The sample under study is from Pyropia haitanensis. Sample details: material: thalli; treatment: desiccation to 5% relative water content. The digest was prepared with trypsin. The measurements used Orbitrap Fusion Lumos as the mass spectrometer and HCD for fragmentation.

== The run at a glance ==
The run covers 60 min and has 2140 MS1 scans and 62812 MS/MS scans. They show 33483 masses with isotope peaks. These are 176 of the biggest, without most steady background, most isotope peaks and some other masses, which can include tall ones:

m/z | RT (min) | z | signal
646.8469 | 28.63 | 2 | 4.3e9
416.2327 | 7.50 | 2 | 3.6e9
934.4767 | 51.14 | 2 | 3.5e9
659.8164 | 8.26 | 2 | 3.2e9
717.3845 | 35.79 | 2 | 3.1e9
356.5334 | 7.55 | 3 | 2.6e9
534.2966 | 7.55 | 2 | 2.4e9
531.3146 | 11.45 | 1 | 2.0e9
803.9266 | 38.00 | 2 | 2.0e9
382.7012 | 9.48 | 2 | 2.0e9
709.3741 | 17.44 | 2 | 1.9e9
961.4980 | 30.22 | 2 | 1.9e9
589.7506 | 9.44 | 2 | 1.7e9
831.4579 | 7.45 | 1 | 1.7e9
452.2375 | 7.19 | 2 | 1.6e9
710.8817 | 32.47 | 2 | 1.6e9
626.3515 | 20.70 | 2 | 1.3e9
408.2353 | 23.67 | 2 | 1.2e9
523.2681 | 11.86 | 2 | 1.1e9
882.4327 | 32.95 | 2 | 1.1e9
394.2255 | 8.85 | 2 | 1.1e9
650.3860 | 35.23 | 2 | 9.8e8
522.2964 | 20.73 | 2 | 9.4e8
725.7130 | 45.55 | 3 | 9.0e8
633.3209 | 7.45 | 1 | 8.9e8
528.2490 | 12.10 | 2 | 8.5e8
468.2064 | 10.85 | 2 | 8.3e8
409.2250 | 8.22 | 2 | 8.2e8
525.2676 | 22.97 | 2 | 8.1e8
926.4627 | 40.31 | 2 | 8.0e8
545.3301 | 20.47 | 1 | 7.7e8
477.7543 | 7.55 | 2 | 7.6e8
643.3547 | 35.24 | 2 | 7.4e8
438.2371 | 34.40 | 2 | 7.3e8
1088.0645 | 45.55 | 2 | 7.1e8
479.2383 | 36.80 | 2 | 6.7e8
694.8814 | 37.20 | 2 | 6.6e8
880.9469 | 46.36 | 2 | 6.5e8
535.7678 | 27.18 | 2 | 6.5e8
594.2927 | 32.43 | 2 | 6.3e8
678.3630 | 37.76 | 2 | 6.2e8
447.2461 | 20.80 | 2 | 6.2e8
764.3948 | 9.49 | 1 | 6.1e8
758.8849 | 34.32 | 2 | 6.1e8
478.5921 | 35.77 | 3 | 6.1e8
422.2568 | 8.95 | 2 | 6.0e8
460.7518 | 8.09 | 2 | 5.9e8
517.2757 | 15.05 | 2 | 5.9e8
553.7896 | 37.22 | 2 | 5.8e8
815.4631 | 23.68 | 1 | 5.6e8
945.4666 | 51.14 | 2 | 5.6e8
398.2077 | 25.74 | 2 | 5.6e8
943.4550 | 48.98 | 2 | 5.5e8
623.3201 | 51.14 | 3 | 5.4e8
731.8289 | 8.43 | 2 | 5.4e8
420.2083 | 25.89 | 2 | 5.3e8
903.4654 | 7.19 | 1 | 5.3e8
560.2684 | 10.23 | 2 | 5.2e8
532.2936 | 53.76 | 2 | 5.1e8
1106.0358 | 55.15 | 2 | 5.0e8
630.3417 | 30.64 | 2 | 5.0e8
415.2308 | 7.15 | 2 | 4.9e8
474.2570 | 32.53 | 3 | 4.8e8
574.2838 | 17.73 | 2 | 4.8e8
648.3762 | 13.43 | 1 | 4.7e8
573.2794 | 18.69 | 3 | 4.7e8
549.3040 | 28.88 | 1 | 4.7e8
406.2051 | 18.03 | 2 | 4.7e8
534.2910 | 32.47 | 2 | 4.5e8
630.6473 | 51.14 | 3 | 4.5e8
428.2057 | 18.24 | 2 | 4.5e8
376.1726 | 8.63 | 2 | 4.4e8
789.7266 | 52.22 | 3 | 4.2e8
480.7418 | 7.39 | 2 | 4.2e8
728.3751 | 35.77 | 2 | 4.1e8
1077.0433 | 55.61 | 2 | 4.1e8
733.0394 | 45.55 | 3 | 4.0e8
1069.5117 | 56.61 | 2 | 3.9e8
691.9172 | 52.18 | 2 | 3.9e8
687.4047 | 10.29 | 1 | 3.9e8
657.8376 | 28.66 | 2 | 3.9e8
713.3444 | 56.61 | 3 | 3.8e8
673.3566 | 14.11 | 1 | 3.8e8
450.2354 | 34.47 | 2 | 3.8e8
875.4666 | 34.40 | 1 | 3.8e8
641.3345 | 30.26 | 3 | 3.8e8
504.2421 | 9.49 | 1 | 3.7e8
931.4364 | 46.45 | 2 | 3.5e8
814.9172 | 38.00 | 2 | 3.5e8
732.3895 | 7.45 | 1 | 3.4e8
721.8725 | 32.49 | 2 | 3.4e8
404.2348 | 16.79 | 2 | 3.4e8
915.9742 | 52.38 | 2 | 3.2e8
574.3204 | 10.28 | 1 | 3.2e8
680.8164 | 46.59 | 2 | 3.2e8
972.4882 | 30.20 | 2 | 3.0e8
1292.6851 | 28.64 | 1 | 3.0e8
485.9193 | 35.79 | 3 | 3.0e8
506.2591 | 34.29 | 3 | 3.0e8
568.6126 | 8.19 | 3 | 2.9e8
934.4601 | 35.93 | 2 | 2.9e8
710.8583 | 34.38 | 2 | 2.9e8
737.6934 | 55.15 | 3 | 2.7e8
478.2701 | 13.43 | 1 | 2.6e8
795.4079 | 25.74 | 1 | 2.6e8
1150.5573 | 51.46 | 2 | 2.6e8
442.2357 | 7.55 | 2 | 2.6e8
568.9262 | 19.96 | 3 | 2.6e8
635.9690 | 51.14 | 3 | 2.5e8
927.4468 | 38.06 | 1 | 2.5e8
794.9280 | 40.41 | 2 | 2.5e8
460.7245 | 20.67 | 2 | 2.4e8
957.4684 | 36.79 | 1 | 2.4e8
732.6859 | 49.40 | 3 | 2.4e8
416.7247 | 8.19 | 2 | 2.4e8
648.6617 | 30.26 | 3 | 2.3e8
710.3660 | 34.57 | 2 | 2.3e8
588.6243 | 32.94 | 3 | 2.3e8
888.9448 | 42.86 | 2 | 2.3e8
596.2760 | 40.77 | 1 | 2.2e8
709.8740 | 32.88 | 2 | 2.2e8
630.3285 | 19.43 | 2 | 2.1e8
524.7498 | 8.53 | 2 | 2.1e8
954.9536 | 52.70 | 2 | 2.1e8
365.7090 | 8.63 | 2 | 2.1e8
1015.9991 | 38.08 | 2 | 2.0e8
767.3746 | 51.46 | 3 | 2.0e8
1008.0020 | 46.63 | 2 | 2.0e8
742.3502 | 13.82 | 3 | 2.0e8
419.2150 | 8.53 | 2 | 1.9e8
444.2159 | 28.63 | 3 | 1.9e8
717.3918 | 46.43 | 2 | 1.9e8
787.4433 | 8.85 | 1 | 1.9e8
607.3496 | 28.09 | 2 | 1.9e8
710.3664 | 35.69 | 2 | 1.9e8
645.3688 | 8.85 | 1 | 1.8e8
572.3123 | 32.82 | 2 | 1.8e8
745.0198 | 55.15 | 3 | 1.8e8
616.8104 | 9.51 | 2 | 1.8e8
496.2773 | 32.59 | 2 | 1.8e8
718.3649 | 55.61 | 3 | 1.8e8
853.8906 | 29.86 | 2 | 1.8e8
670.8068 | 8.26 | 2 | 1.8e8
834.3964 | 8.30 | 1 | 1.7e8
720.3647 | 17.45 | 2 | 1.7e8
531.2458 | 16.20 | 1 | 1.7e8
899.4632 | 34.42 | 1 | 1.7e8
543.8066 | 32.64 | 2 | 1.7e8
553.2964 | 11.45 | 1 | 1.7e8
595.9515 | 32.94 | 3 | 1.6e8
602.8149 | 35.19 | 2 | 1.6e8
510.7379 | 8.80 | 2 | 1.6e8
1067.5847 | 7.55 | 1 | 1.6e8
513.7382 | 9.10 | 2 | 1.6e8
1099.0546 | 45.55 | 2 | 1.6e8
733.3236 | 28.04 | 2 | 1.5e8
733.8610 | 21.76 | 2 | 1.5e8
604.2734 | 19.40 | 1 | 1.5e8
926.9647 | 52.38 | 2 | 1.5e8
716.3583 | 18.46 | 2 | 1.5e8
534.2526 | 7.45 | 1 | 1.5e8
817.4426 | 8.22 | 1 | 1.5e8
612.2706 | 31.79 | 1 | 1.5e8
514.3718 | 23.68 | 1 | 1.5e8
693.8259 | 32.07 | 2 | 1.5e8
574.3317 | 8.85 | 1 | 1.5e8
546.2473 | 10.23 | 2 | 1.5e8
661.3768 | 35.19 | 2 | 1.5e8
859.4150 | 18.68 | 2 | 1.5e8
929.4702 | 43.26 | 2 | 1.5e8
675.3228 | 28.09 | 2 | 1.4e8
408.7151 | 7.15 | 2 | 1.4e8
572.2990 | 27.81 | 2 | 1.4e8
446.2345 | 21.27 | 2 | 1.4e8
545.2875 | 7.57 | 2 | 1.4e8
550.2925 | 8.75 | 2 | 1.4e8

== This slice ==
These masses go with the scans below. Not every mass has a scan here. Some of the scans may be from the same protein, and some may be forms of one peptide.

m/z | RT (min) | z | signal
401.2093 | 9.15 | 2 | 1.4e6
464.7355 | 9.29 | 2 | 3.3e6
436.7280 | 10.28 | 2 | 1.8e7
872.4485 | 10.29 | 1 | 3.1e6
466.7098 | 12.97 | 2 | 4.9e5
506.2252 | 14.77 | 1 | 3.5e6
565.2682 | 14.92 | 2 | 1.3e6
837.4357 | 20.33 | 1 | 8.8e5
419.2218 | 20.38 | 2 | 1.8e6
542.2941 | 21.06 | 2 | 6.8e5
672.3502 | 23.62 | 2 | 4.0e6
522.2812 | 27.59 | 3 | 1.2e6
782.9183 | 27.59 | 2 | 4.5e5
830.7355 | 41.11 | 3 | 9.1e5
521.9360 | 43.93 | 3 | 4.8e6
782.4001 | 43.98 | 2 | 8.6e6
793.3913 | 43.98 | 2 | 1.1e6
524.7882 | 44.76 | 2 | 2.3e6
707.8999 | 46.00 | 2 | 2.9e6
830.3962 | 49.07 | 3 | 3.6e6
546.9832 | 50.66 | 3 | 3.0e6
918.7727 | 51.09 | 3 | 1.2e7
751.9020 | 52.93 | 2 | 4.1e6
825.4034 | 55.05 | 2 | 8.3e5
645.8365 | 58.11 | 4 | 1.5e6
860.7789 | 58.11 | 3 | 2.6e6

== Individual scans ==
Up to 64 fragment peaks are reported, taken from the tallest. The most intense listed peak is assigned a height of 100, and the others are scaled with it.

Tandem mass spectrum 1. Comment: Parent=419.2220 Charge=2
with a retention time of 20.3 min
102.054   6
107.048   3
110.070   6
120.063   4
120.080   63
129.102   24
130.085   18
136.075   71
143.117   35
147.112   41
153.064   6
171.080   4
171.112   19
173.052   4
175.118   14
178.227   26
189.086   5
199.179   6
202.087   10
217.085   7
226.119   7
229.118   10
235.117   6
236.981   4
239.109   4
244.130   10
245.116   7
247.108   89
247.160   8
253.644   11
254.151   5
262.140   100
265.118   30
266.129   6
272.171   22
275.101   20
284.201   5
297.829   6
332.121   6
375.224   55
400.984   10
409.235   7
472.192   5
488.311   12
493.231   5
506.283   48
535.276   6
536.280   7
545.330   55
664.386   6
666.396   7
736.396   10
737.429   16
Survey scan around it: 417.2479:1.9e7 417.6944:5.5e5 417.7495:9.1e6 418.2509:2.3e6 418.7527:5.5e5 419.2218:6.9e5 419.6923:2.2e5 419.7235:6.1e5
Fragment ions: y1 +K at 147.11, y2 +D at 262.14, y3 +I at 375.22, y4 +L at 488.31, y5 +G at 545.33, y1-H2O at 129.10, y1-NH3 at 130.09, y2-H2O at 244.13, y2-NH3 at 245.12, b2-H2O at 275.10, b3-H2O at 332.12, a1 at 102.05, a2 at 265.12, internal-GL-CO at 143.12, internal-GL at 171.11, internal-ID at 229.12, imm(Y) at 136.08
Peptide: EYGLIDK 0.90

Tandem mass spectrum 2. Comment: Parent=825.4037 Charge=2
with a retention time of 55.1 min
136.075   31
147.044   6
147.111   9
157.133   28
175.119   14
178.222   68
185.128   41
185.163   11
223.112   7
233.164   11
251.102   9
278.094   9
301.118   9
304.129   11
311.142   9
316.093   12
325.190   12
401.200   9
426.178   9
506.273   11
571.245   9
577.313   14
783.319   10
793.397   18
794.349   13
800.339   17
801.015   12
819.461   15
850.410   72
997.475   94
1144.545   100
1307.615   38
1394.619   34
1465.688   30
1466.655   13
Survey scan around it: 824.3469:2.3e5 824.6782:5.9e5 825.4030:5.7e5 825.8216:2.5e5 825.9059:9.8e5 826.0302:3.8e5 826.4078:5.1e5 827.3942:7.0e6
Fragment ions: y1 +R at 175.12, y4 +SMI at 506.27, y5 +A at 577.31, y7 +SE at 793.40, y8 +G at 850.41, y9 +F at 997.48, y11 +YF at 1307.62, y12 +S at 1394.62, y13 +A at 1465.69, b2 +AL at 185.13, b11 at 1144.55, b4-H2O at 325.19, a2 at 157.13, internal-SY at 251.10, internal-YF at 311.14, imm(Y) at 136.08
Peptide: ALASYFFGSEASMIR 0.99

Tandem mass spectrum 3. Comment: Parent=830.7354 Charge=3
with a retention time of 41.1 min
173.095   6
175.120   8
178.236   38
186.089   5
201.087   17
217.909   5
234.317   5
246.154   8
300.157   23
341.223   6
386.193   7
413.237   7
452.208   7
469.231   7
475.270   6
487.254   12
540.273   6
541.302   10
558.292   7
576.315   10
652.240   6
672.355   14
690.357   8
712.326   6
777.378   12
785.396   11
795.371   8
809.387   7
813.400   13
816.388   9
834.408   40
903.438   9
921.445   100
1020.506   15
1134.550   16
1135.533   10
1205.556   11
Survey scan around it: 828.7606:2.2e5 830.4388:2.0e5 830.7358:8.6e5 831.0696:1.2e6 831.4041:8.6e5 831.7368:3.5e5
Fragment ions: y1 +R at 175.12, y2 +A at 246.15, y4 +TQ at 475.27, y5 +T at 576.32, y6 +N at 690.36, y7 +S at 777.38, y8 +G at 834.41, y9 +S at 921.45, y10 +V at 1020.51, y11 +N at 1134.55, b2 +AE at 201.09, b3 +V at 300.16, b4 +I at 413.24, b5 +Q at 541.30, y5-H2O at 558.29, y6-H2O at 672.36, y8-H2O at 816.39, y9-H2O at 903.44, a2 at 173.10, internal-NA at 186.09
Peptide: AEVIQMLGENAEANVSGSNTTQAR 0.99

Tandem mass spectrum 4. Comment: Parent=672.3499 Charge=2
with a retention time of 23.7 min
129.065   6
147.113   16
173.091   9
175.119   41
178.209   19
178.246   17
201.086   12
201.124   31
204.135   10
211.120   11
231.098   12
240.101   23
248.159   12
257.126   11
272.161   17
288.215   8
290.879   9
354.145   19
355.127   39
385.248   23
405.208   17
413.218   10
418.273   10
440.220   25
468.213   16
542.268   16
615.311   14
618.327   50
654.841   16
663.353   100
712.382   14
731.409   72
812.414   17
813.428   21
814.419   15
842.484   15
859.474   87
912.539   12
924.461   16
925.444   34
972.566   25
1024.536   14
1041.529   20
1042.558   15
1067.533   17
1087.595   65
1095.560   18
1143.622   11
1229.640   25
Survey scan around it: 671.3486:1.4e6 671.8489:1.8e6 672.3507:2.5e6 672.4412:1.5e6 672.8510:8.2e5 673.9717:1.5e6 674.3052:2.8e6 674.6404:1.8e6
Fragment ions: y1 +R at 175.12, y3 +TE at 405.21, y5 +NV at 618.33, y6 +L at 731.41, y7 +Q at 859.47, y8 +I at 972.57, y9 +D at 1087.60, b2 +QQ at 257.13, b2-NH3 at 240.10, b3-H2O at 354.15, b3-NH3 at 355.13, b4-NH3 at 468.21, prec-H2O²⁺ at 663.35, internal-VT at 201.12, internal-TE at 231.10
Peptide: QQDIQLNVTER 0.99

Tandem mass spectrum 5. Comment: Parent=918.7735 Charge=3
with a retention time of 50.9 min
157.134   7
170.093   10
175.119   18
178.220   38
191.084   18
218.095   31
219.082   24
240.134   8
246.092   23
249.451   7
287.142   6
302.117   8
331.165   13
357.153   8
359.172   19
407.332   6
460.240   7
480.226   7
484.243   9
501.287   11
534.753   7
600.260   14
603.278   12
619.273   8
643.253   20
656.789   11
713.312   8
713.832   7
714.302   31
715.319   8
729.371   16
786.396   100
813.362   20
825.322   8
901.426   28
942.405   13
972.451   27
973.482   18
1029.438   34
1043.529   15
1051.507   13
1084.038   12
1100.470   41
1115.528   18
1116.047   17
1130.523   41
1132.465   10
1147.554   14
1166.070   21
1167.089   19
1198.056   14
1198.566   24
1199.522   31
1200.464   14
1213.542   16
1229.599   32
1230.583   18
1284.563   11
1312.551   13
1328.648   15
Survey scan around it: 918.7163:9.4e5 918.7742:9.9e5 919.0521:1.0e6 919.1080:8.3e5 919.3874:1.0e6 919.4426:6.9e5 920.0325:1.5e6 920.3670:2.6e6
Fragment ions: y1 +R at 175.12, y11 at 1328.65, b9 at 1029.44, b10 +A at 1100.47, b11 +L at 1213.54, b12 +A at 1284.56, b14²⁺ +AA at 713.83, b20²⁺ at 1051.51, y3-H2O at 359.17
Peptide: HHQLTMSDGALAAAAKYANQYISDR with a sodium ion in place of a proton (+21.982 Da); the site is not settled 0.35; else something unlisted 0.65

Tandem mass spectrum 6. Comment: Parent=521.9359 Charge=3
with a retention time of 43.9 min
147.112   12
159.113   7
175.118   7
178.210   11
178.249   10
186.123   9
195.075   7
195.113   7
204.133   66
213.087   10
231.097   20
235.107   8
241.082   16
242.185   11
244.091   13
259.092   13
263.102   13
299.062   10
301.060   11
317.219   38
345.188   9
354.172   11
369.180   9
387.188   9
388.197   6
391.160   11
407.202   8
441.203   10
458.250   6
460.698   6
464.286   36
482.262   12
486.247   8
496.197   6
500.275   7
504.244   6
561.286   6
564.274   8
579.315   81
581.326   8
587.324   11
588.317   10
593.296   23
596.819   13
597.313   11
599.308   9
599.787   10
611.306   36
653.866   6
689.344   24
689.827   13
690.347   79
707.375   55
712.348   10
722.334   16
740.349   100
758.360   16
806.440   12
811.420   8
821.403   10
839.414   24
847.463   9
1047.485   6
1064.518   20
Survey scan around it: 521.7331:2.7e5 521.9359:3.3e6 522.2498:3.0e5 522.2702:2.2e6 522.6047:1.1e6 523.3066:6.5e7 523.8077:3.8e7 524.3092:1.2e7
Fragment ions: y1 +K at 147.11, y2 +G at 204.13, y3 +L at 317.22, y3²⁺ at 159.11, y4 +F at 464.29, y5 +D at 579.32, y6 +Q at 707.38, y7 +V at 806.44, y9 +EE at 1064.52, y10²⁺ +K at 596.82, b2 +EE at 259.09, b4 +LK at 500.28, b6 +EE at 758.36, y2-H2O at 186.12, y6-NH3 at 690.35, y6-H2O²⁺ at 345.19, y9-NH3 at 1047.49, b2-H2O at 241.08, b3-H2O at 354.17, b4-H2O at 482.26, b5-H2O at 611.31, b6-H2O at 740.35, b7-H2O at 839.41, a2 at 231.10, internal-DF-CO at 235.11, internal-LK at 242.19, internal-QD at 244.09, internal-DF at 263.10, internal-KEE at 387.19, internal-QDF at 391.16, internal-QDFL at 504.24
Peptide: EELKEEVQDFLGK 0.99

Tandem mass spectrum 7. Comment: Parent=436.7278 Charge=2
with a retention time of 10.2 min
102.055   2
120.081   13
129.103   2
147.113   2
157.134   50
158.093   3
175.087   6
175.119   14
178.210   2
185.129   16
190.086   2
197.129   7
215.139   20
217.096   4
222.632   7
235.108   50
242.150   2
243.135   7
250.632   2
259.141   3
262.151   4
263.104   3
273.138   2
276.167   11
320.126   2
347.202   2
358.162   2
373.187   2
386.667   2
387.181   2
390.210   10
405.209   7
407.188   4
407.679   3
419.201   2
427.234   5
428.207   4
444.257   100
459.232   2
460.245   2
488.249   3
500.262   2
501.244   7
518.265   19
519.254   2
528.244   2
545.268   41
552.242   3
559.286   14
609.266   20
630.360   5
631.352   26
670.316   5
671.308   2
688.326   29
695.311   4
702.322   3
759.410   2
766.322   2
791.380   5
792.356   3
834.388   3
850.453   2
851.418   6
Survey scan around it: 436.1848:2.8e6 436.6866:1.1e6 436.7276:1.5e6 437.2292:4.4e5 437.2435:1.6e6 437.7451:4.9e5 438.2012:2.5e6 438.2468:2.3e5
Fragment ions: y1 +R at 175.12, y2 +T at 276.17, y3 +A at 347.20, y4 +P at 444.26, y4²⁺ at 222.63, y5 +D at 559.29, y6 +E at 688.33, b2 +AL at 185.13, y1-NH3 at 158.09, y2-NH3 at 259.14, y4-NH3 at 427.23, y6-H2O at 670.32, y6-NH3 at 671.31, a2 at 157.13, internal-LE-CO at 215.14, internal-LE at 243.14, internal-LED at 358.16, imm(E) at 102.06
Peptide: ALEDPATR 0.99

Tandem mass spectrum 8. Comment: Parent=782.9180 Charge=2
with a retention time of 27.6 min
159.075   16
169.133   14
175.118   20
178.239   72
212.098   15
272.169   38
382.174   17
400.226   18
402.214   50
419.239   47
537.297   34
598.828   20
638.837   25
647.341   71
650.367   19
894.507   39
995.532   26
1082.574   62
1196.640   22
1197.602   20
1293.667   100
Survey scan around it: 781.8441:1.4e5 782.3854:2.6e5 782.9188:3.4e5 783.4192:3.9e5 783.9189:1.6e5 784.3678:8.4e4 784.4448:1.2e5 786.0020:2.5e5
Fragment ions: y1 +R at 175.12, y2 +P at 272.17, y3 +Q at 400.23, y4 +H at 537.30, y5 +L at 650.37, y9 at 1082.57, y10 +N at 1196.64, b2 +SA at 159.08, b12 at 1293.67, b12²⁺ at 647.34, y11-NH3²⁺ at 638.84
Peptide: SALPNATIM[Oxidation]LHQPR 0.99

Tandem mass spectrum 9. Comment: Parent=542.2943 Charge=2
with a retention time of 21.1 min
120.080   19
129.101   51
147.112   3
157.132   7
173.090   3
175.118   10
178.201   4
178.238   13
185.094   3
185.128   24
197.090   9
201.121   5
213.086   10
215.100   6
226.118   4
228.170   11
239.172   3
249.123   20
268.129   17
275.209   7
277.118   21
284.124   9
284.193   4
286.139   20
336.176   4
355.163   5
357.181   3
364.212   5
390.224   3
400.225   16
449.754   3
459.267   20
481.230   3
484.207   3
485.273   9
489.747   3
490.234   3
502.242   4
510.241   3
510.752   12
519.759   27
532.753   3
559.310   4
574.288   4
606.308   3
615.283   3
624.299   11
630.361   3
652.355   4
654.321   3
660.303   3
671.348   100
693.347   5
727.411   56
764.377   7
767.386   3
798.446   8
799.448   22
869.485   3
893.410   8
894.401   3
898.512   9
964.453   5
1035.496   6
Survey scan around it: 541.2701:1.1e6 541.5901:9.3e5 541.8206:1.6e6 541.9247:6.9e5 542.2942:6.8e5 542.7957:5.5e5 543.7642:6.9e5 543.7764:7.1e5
Fragment ions: y1 +R at 175.12, y5 at 559.31, y6 +A at 630.36, y7 +P at 727.41, y7²⁺ at 364.21, y8 +A at 798.45, y9 +A at 869.49, b2 +[Acetyl]-AT at 215.10, b3 +A at 286.14, b4 +A at 357.18, y4-NH3 at 485.27, b2-H2O at 197.09, b3-H2O at 268.13, internal-PAG at 226.12
Peptide: [Acetyl]-ATAAPAGVVER 0.99

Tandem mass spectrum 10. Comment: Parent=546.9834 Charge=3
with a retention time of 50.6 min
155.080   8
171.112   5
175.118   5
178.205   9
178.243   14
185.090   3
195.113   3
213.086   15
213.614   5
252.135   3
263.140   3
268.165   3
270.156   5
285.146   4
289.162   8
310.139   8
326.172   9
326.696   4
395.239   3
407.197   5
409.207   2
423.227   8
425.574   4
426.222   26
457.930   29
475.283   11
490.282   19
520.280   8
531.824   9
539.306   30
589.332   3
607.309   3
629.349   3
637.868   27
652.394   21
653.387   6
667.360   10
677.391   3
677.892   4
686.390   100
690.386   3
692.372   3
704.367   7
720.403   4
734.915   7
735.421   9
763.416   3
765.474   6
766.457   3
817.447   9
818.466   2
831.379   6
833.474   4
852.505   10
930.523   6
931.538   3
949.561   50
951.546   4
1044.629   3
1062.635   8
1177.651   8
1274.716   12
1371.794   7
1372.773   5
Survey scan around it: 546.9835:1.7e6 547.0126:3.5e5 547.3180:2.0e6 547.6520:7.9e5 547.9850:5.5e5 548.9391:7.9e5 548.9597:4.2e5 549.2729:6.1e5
Fragment ions: y1 +R at 175.12, y2 +N at 289.16, y3 +H at 426.22, y3²⁺ at 213.61, y4 +L at 539.31, y4²⁺ at 270.16, y5 +L at 652.39, y5²⁺ at 326.70, y6 +L at 765.47, y7 +S at 852.51, y8 +P at 949.56, y8²⁺ at 475.28, y9 +L at 1062.64, y9²⁺ at 531.82, y10 +D at 1177.65, y10²⁺ at 589.33, y11 +P at 1274.72, y11²⁺ at 637.87, y12 +P at 1371.79, y12²⁺ at 686.39, y12³⁺ at 457.93, y13²⁺ +P at 734.92, y13³⁺ at 490.28, y14²⁺ +G at 763.42, b2 +LG at 171.11, b3 +P at 268.17, b7 at 690.39, y8-H2O at 931.54, y9-H2O at 1044.63, y11-NH3²⁺ at 629.35, y12-H2O²⁺ at 677.39, internal-GP at 155.08, internal-PP at 195.11, internal-PD at 213.09, internal-GPP at 252.14, internal-PPD at 310.14, internal-PDL at 326.17, internal-PPPDL at 520.28, internal-PPDLPS at 607.31, y12-H2O²⁺+i at 677.89, y13²⁺+i at 735.42
Peptide: LGPPPDLPSLLLHNR 0.99

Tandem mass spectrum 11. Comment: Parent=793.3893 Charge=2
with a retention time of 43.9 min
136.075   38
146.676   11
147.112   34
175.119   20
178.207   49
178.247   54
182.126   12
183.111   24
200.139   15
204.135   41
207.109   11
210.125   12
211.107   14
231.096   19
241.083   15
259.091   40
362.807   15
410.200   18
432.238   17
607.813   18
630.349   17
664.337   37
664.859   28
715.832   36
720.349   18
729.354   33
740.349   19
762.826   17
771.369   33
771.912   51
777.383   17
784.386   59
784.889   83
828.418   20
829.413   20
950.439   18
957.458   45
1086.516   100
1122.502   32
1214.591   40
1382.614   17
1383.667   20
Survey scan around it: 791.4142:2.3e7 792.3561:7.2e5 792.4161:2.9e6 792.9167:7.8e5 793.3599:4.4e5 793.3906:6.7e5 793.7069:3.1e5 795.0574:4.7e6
Against scan 6, the neutral mass is about 21.98 Da heavier. Shared peaks include that scan's b2, y1 and y2. Moved by the same mass, divided by the ion's charge: scan 6's y6 to 729.35, y7 to 828.42, y9 to 1086.52, y10²⁺ to 607.81.
Fragment ions: y1 +K at 147.11, y2 +G at 204.14, y6 at 729.35, y7 +V at 828.42, y8 +E at 957.46, y9 +E at 1086.52, y10 +K at 1214.59, y10²⁺ at 607.81, y11²⁺ +L at 664.34, b2 +EE at 259.09, b9 at 1122.50, b12²⁺ +FLG at 720.35, b2-H2O at 241.08, b6-H2O at 740.35, a2 at 231.10, prec-H2O²⁺ at 784.39, prec-NH3²⁺ at 784.89
Peptide: EELKEEVQDFLGK with a sodium ion in place of a proton (+21.982 Da); the site is not settled 0.90

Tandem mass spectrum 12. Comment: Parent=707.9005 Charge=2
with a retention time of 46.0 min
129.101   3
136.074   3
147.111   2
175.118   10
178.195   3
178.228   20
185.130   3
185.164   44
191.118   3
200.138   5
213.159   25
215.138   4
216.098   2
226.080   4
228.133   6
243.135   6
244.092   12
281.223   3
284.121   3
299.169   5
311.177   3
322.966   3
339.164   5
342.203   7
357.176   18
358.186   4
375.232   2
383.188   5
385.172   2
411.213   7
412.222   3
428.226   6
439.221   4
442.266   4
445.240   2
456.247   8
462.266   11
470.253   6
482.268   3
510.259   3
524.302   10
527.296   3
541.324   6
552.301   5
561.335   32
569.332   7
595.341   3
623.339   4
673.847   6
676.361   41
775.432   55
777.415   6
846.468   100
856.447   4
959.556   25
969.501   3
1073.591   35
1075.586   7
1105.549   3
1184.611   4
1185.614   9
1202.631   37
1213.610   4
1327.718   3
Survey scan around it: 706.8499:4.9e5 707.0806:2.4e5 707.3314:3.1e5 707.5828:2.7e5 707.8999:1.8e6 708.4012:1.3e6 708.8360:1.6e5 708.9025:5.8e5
Fragment ions: y1 +R at 175.12, y3 +SI at 375.23, y4 +S at 462.27, y5 +V at 561.34, y6 +D at 676.36, y7 +V at 775.43, y8 +A at 846.47, y9 +L at 959.56, y10 +N at 1073.59, y11 +E at 1202.63, b2 +VL at 213.16, b3 +E at 342.20, b4 +N at 456.25, b5 +L at 569.33, y4-NH3 at 445.24, y11-H2O at 1184.61, y11-NH3 at 1185.61, b4-NH3 at 439.22, b5-NH3 at 552.30, b6-NH3 at 623.34, a2 at 185.16, internal-LA at 185.13, internal-NL-CO at 200.14, internal-LE-CO at 215.14, internal-EN-CO at 216.10, internal-EN-H2O at 226.08, internal-NL at 228.13, internal-LE at 243.14, internal-EN at 244.09, internal-NLA at 299.17, internal-LEN-H2O at 339.16, internal-LEN at 357.18
Peptide: VLENLAVDVSSIR 0.99

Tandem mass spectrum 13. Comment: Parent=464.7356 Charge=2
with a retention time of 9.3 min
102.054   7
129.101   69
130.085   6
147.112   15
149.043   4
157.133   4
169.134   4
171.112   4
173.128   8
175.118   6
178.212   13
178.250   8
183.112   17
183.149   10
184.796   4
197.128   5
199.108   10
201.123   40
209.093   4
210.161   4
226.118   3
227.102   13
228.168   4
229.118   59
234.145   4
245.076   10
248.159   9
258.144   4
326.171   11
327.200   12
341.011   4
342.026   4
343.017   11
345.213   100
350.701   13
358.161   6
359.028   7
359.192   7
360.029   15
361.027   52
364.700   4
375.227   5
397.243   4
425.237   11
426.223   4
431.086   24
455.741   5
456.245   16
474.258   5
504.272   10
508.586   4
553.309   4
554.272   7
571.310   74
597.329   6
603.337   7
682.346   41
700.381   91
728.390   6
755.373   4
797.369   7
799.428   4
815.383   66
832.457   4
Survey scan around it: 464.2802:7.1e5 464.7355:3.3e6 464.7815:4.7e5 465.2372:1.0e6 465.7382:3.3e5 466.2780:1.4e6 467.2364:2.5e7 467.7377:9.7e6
Fragment ions: y1 +K at 147.11, y2 +T at 248.16, y3 +P at 345.21, y4 +E at 474.26, y5 +P at 571.31, y7 +DE at 815.38, b2 +LD at 229.12, b3 +E at 358.16, y1-H2O at 129.10, y1-NH3 at 130.09, y3-H2O at 327.20, y4-H2O at 456.25, y5-H2O at 553.31, y5-NH3 at 554.27, y6-H2O at 682.35, y7-H2O at 797.37, a2 at 201.12, internal-PT-CO at 171.11, internal-PT at 199.11, internal-EP-H2O at 209.09, internal-EP at 227.10, internal-DE at 245.08, imm(E) at 102.05
Peptide: LDEPEPTK 0.99

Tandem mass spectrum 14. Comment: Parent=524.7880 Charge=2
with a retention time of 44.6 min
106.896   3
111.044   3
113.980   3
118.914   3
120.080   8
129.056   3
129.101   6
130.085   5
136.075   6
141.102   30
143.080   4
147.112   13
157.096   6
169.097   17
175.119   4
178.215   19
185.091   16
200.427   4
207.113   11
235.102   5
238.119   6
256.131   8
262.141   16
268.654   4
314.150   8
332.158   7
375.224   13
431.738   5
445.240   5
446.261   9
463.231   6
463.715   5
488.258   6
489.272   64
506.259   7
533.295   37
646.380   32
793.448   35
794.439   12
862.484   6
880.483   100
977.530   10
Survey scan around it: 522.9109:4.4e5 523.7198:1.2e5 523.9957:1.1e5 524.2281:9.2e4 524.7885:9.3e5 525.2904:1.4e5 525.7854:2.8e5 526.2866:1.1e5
Fragment ions: y1 +K at 147.11, y2 +D at 262.14, y3 +L at 375.22, y4 +A at 446.26, y5 +S at 533.30, y6 +L at 646.38, y7 +F at 793.45, y8 +S at 880.48, y9 +P at 977.53, y9²⁺ at 489.27, b2 +AP at 169.10, b3 +S at 256.13, y1-H2O at 129.10, y1-NH3 at 130.09, y8-H2O at 862.48, y8-H2O²⁺ at 431.74, b3-H2O at 238.12, a2 at 141.10, internal-PS-CO at 157.10, internal-PS at 185.09, imm(F) at 120.08
Peptide: APSFLSALDK 0.99

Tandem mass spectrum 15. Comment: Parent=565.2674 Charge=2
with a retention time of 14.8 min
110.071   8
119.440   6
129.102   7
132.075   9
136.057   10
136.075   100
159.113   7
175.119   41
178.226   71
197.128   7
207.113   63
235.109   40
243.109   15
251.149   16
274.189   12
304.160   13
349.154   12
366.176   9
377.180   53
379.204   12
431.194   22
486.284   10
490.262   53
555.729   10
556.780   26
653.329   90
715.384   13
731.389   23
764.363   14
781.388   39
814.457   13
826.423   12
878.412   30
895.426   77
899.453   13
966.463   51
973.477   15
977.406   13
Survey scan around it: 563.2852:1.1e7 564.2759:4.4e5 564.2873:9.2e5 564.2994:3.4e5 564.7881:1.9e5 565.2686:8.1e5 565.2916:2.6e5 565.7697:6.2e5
Fragment ions: y1 +R at 175.12, y3 +SD at 377.18, y4 +I at 490.26, y5 +Y at 653.33, y6 +Q at 781.39, y7 +N at 895.43, y8 +A at 966.46, b2 +YA at 235.11, b3 +N at 349.15, y6-NH3 at 764.36, y7-NH3 at 878.41, a2 at 207.11, internal-NQ at 243.11, imm(Y) at 136.08
Peptide: YANQYISDR 0.99

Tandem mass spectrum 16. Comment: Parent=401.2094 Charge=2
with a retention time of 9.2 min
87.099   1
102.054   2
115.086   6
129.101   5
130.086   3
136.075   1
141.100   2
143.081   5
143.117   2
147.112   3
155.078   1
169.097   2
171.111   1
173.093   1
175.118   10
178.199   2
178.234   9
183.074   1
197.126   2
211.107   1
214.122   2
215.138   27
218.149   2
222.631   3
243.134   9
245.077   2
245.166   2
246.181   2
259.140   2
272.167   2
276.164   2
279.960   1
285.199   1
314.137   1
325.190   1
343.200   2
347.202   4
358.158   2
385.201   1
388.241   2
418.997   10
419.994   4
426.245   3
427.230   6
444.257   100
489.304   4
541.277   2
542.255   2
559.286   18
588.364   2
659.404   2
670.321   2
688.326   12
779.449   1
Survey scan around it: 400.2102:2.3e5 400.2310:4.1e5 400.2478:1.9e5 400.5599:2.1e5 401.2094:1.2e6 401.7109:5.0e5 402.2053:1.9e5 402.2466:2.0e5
Compared with scan 7, the neutral mass is about 71.04 Da lighter. The peaks in common include that scan's y1, y2, y3, y4, y4²⁺, y5 and y6.
Fragment ions: y1 +R at 175.12, y2 +T at 276.16, y3 +A at 347.20, y4 +P at 444.26, y4²⁺ at 222.63, y5 +D at 559.29, y6 +E at 688.33, b2 +LE at 243.13, b3 +D at 358.16, y2-NH3 at 259.14, y4-H2O at 426.25, y4-NH3 at 427.23, y4-NH3²⁺ at 214.12, y5-H2O at 541.28, y5-NH3 at 542.26, y6-H2O at 670.32, a2 at 215.14, internal-PA-CO at 141.10, internal-PA at 169.10, internal-AT at 173.09, internal-ED at 245.08, imm(E) at 102.05
Peptide: LEDPATR 0.99

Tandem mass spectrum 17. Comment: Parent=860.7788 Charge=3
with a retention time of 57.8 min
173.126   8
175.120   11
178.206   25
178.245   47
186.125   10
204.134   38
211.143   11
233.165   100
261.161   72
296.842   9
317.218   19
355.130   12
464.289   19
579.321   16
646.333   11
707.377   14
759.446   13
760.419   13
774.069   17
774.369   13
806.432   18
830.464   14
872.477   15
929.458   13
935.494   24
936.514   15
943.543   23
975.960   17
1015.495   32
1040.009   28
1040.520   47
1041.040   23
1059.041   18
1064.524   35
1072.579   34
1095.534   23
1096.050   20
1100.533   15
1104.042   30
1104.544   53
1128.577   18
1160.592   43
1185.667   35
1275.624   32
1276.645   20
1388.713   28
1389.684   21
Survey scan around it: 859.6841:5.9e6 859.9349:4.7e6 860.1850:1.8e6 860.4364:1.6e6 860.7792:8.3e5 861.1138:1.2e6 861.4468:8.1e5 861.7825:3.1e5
Relative to scan 6, the neutral mass is about 1016.53 Da heavier. Recurring here: scan 6's y2, y3, y4, y5, y6, y7 and y9. Shifted by that mass: scan 6's b2 to 1275.62 (b10 here).
Fragment ions: y2 +GK at 204.13, y3 +L at 317.22, y4 +F at 464.29, y5 +D at 579.32, y6 +Q at 707.38, y7 +V at 806.43, y8 +E at 935.49, y9 +E at 1064.52, y17²⁺ at 1040.01, y18²⁺ +Q at 1104.04, y19²⁺ +L at 1160.59, b2 +FL at 261.16, b10 at 1275.62, b11 +L at 1388.71, b17²⁺ at 1059.04, y2-H2O at 186.13, y18-NH3²⁺ at 1095.53, b9-H2O at 1128.58, a2 at 233.17, y17²⁺+i at 1040.52, y18²⁺+i at 1104.54
Peptide: FLLQEETREELKEEVQDFLGK 0.99

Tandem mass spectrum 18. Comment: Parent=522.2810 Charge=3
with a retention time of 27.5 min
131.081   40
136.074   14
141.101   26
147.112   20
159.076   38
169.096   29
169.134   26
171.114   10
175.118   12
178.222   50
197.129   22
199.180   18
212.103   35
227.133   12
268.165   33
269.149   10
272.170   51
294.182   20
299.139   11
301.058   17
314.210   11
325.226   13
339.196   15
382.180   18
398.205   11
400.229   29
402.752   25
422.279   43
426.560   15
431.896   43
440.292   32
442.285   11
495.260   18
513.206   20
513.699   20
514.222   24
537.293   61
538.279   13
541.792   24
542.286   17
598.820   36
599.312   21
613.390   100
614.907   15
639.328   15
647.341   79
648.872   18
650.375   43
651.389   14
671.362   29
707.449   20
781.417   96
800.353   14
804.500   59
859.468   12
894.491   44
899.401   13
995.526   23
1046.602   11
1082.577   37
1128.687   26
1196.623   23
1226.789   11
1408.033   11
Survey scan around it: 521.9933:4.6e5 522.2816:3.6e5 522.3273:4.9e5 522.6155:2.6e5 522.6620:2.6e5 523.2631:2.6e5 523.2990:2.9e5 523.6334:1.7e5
Same neutral mass as scan 8, in a different charge state and at about the same time. Shared peaks include scan 8's b12²⁺, y1, y2, y3, y4, y5, y9 and y10.
Fragment ions: y1 +R at 175.12, y2 +P at 272.17, y3 +Q at 400.23, y4 +H at 537.29, y4²⁺ at 269.15, y5 +L at 650.38, y9 at 1082.58, y9²⁺ at 541.79, y10 +N at 1196.62, y10²⁺ at 598.82, y11³⁺ +P at 431.90, b2 +SA at 159.08, b12²⁺ at 647.34, a2 at 131.08
Peptide: SALPNATIM[Oxidation]LHQPR 0.99

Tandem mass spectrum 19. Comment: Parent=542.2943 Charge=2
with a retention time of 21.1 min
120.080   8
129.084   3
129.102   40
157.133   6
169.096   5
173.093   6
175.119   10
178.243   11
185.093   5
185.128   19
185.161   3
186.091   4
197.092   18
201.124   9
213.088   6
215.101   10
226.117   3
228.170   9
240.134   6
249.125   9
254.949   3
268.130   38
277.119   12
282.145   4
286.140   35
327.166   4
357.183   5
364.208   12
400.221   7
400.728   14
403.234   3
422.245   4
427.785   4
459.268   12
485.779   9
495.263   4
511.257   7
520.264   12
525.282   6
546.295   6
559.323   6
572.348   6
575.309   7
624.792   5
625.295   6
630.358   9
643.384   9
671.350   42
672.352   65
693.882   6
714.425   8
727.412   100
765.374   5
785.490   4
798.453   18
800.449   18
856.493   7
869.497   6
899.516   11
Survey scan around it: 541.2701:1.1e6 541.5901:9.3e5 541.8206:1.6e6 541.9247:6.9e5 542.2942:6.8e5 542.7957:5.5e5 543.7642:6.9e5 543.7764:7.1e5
Same precursor as scan 9 and at about the same time. The peaks in common include scan 9's b4, y1, y5, y6, y7, y7²⁺, y8 and y9.
Fragment ions: y1 +R at 175.12, y3 +VE at 403.23, y5 +GV at 559.32, y6 +A at 630.36, y7 +P at 727.41, y7²⁺ at 364.21, y8 +A at 798.45, y9 +A at 869.50, y10²⁺ +T at 485.78, b2 +[Acetyl]-AT at 215.10, b3 +A at 286.14, b4 +A at 357.18, b2-H2O at 197.09, b3-H2O at 268.13, internal-PAG at 226.12, internal-AAP at 240.13
Peptide: [Acetyl]-ATAAPAGVVER 0.99

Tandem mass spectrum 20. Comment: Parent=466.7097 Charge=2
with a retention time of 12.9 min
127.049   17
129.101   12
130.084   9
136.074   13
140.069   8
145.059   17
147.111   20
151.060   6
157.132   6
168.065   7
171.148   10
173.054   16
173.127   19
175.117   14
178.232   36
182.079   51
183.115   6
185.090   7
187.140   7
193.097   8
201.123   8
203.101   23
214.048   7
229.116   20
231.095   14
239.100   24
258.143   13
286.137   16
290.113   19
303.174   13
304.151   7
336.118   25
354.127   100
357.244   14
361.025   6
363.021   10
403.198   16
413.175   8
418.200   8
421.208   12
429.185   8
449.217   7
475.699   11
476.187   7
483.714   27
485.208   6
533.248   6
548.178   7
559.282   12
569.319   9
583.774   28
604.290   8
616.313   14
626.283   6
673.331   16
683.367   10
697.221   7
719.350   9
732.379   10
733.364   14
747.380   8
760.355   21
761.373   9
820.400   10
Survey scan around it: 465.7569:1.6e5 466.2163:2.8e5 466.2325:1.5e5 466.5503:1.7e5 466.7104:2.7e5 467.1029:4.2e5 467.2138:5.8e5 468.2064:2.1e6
Fragment ions: y1 +K at 147.11, y4 +PWE at 559.28, y5 +G at 616.31, y6 +G at 673.33, y7 +S at 760.36, b2 +GD at 173.05, y1-H2O at 129.10, y1-NH3 at 130.08, y2-H2O at 258.14, y8-H2O²⁺ at 429.19, a2 at 145.06
Peptide: GDSGGPWEK 0.90

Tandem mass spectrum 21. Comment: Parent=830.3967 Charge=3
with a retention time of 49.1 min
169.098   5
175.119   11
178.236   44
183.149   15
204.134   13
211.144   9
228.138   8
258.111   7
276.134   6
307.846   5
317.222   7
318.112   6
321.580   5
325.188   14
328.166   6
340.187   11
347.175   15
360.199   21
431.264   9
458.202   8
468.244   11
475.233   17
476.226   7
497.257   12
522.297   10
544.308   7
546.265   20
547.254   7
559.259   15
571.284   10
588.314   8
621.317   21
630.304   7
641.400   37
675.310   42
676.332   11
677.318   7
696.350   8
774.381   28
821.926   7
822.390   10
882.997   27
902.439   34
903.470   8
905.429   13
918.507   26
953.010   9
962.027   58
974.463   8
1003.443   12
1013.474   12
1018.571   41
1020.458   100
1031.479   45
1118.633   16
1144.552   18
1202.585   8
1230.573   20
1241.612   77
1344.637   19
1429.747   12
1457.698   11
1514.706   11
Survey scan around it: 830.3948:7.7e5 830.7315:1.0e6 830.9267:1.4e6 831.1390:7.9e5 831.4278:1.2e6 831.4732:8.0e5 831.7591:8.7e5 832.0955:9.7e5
Fragment ions: y1 +R at 175.12, y3 +AN at 360.20, y5 +AD at 546.27, y6 +E at 675.31, y7 +V at 774.38, y8 +Q at 902.44, y9 +E at 1031.48, y10 +L at 1144.55, y11 +P at 1241.61, y11²⁺ at 621.32, b3 +QAF at 347.18, b4 +Q at 475.23, b5 +I at 588.31, b8 +MAD at 905.43, y9-H2O at 1013.47, y12-H2O²⁺ at 676.33, b4-NH3 at 458.20, b5-NH3 at 571.28, b12-H2O at 1230.57, internal-ADA at 258.11, internal-MAD at 318.11, internal-PLE at 340.19
Peptide: QAFQIMADASGQPLEQVEADANR 0.99

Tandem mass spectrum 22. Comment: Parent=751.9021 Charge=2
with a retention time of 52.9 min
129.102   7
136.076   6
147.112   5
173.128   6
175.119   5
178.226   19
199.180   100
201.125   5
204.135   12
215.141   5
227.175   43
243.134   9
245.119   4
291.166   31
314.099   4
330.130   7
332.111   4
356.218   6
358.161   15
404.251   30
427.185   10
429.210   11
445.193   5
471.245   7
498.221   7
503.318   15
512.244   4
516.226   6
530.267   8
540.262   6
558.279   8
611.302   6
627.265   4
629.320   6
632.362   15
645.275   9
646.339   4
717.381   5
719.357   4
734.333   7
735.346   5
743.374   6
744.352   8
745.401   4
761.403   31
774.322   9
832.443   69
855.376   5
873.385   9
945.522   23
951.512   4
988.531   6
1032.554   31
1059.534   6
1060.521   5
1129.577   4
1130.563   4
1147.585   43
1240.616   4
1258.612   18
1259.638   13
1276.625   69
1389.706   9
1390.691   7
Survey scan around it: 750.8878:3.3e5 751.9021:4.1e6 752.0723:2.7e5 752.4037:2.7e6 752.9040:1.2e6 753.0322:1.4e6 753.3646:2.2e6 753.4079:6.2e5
Fragment ions: y1 +K at 147.11, y2 +G at 204.14, y3 +S at 291.17, y4 +L at 404.25, y5 +V at 503.32, y6 +E at 632.36, y7 +E at 761.40, y8 +A at 832.44, y9 +L at 945.52, y10 +S at 1032.55, y11 +D at 1147.59, y12 +E at 1276.63, y13 +L at 1389.71, b2 +LL at 227.18, b3 +E at 356.22, b4 +D at 471.25, b5 +S at 558.28, y1-H2O at 129.10, y11-H2O at 1129.58, y11-NH3 at 1130.56, y12-H2O at 1258.61, b5-H2O at 540.26, a2 at 199.18, internal-SL-CO at 173.13, internal-SL at 201.13, internal-LE-CO at 215.14, internal-LE at 243.13, internal-EDS-H2O at 314.10, internal-AEE at 330.13, internal-EDS at 332.11, internal-LED at 358.16, internal-LEDS at 445.19
Peptide: LLEDSLAEEVLSGK 0.99

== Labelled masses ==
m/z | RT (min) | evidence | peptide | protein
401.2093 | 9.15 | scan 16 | LEDPATR | Uncharacterized protein (A0ACC3CIG6)
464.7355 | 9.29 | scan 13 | LDEPEPTK | Uncharacterized protein (A0ACC3CJT7)
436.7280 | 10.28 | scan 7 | ALEDPATR | Uncharacterized protein (A0ACC3CIG6)
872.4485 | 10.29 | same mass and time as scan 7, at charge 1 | ALEDPATR | Uncharacterized protein (A0ACC3CIG6)
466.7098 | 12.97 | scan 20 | GDSGGPWEK | Uncharacterized protein (A0ACC3CJT7)
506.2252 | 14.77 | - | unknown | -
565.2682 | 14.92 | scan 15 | YANQYISDR | clpC
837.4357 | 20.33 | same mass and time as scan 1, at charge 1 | EYGLIDK | Uncharacterized protein (A0ACC3C1L5)
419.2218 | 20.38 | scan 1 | EYGLIDK | Uncharacterized protein (A0ACC3C1L5)
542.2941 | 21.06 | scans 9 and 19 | [Acetyl]-ATAAPAGVVER | Uncharacterized protein (A0ACC3CJT7)
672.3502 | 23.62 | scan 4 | QQDIQLNVTER | clpC
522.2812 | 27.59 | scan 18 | SALPNATIM[Oxidation]LHQPR | Uncharacterized protein (A0ACC3C1L5)
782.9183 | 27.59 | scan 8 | SALPNATIM[Oxidation]LHQPR | Uncharacterized protein (A0ACC3C1L5)
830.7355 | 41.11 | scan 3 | AEVIQMLGENAEANVSGSNTTQAR | clpC
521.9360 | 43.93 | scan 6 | EELKEEVQDFLGK | Uncharacterized protein (A0ACC3CIG6)
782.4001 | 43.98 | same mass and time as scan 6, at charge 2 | EELKEEVQDFLGK | Uncharacterized protein (A0ACC3CIG6)
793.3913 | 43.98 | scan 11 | EELKEEVQDFLGK with a sodium ion in place of a proton (+21.982 Da); the site is not settled | Uncharacterized protein (A0ACC3CIG6)
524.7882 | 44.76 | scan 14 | APSFLSALDK | Uncharacterized protein (A0ACC3C1L5)
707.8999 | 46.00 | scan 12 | VLENLAVDVSSIR | clpC
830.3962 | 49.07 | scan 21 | QAFQIMADASGQPLEQVEADANR | Uncharacterized protein (A0ACC3C1L5)
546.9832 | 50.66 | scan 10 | LGPPPDLPSLLLHNR | Uncharacterized protein (A0ACC3C1L5)
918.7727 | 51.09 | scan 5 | HHQLTMSDGALAAAAKYANQYISDR and a sodium ion in place of a proton (+21.982 Da), position not fixed by the fragments (only a guess) | clpC, if the peptide is right
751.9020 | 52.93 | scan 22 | LLEDSLAEEVLSGK | clpC
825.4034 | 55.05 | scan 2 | ALASYFFGSEASMIR | clpC
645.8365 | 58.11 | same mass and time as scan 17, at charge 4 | FLLQEETREELKEEVQDFLGK | Uncharacterized protein (A0ACC3CIG6)
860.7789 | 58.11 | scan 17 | FLLQEETREELKEEVQDFLGK | Uncharacterized protein (A0ACC3CIG6)

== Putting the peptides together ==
- Scans 1, 8, 10, 14, 18 and 21: 5 peptides of Uncharacterized protein (I4F81_006576, A0ACC3C1L5, Pyropia yezoensis). These scans cover residues 67-81, 175-188, 211-233, 244-250 and 262-271 of its 271 residues.
- Scans 2, 3, 4, 12, 15 and 22: 6 peptides of ATP-dependent Clp protease ATP-binding subunit ClpA homolog (clpC, Q1XDF4, Pyropia yezoensis). These scans cover residues 123-159, 379-387, 561-575, 743-753 and 779-792 of its 821 residues. Scan 5 may belong here too.
- Scans 6, 7, 11, 16 and 17: 4 peptides of Uncharacterized protein (I4F81_012434, A0ACC3CIG6, Pyropia yezoensis). These scans cover residues 51-58 and 170-190 of its 192 residues.
- Scans 9, 13, 19 and 20: 3 peptides of Uncharacterized protein (I4F81_012683, A0ACC3CJT7, Pyropia yezoensis). These scans cover residues 2-12, 269-277 and 324-331 of its 331 residues.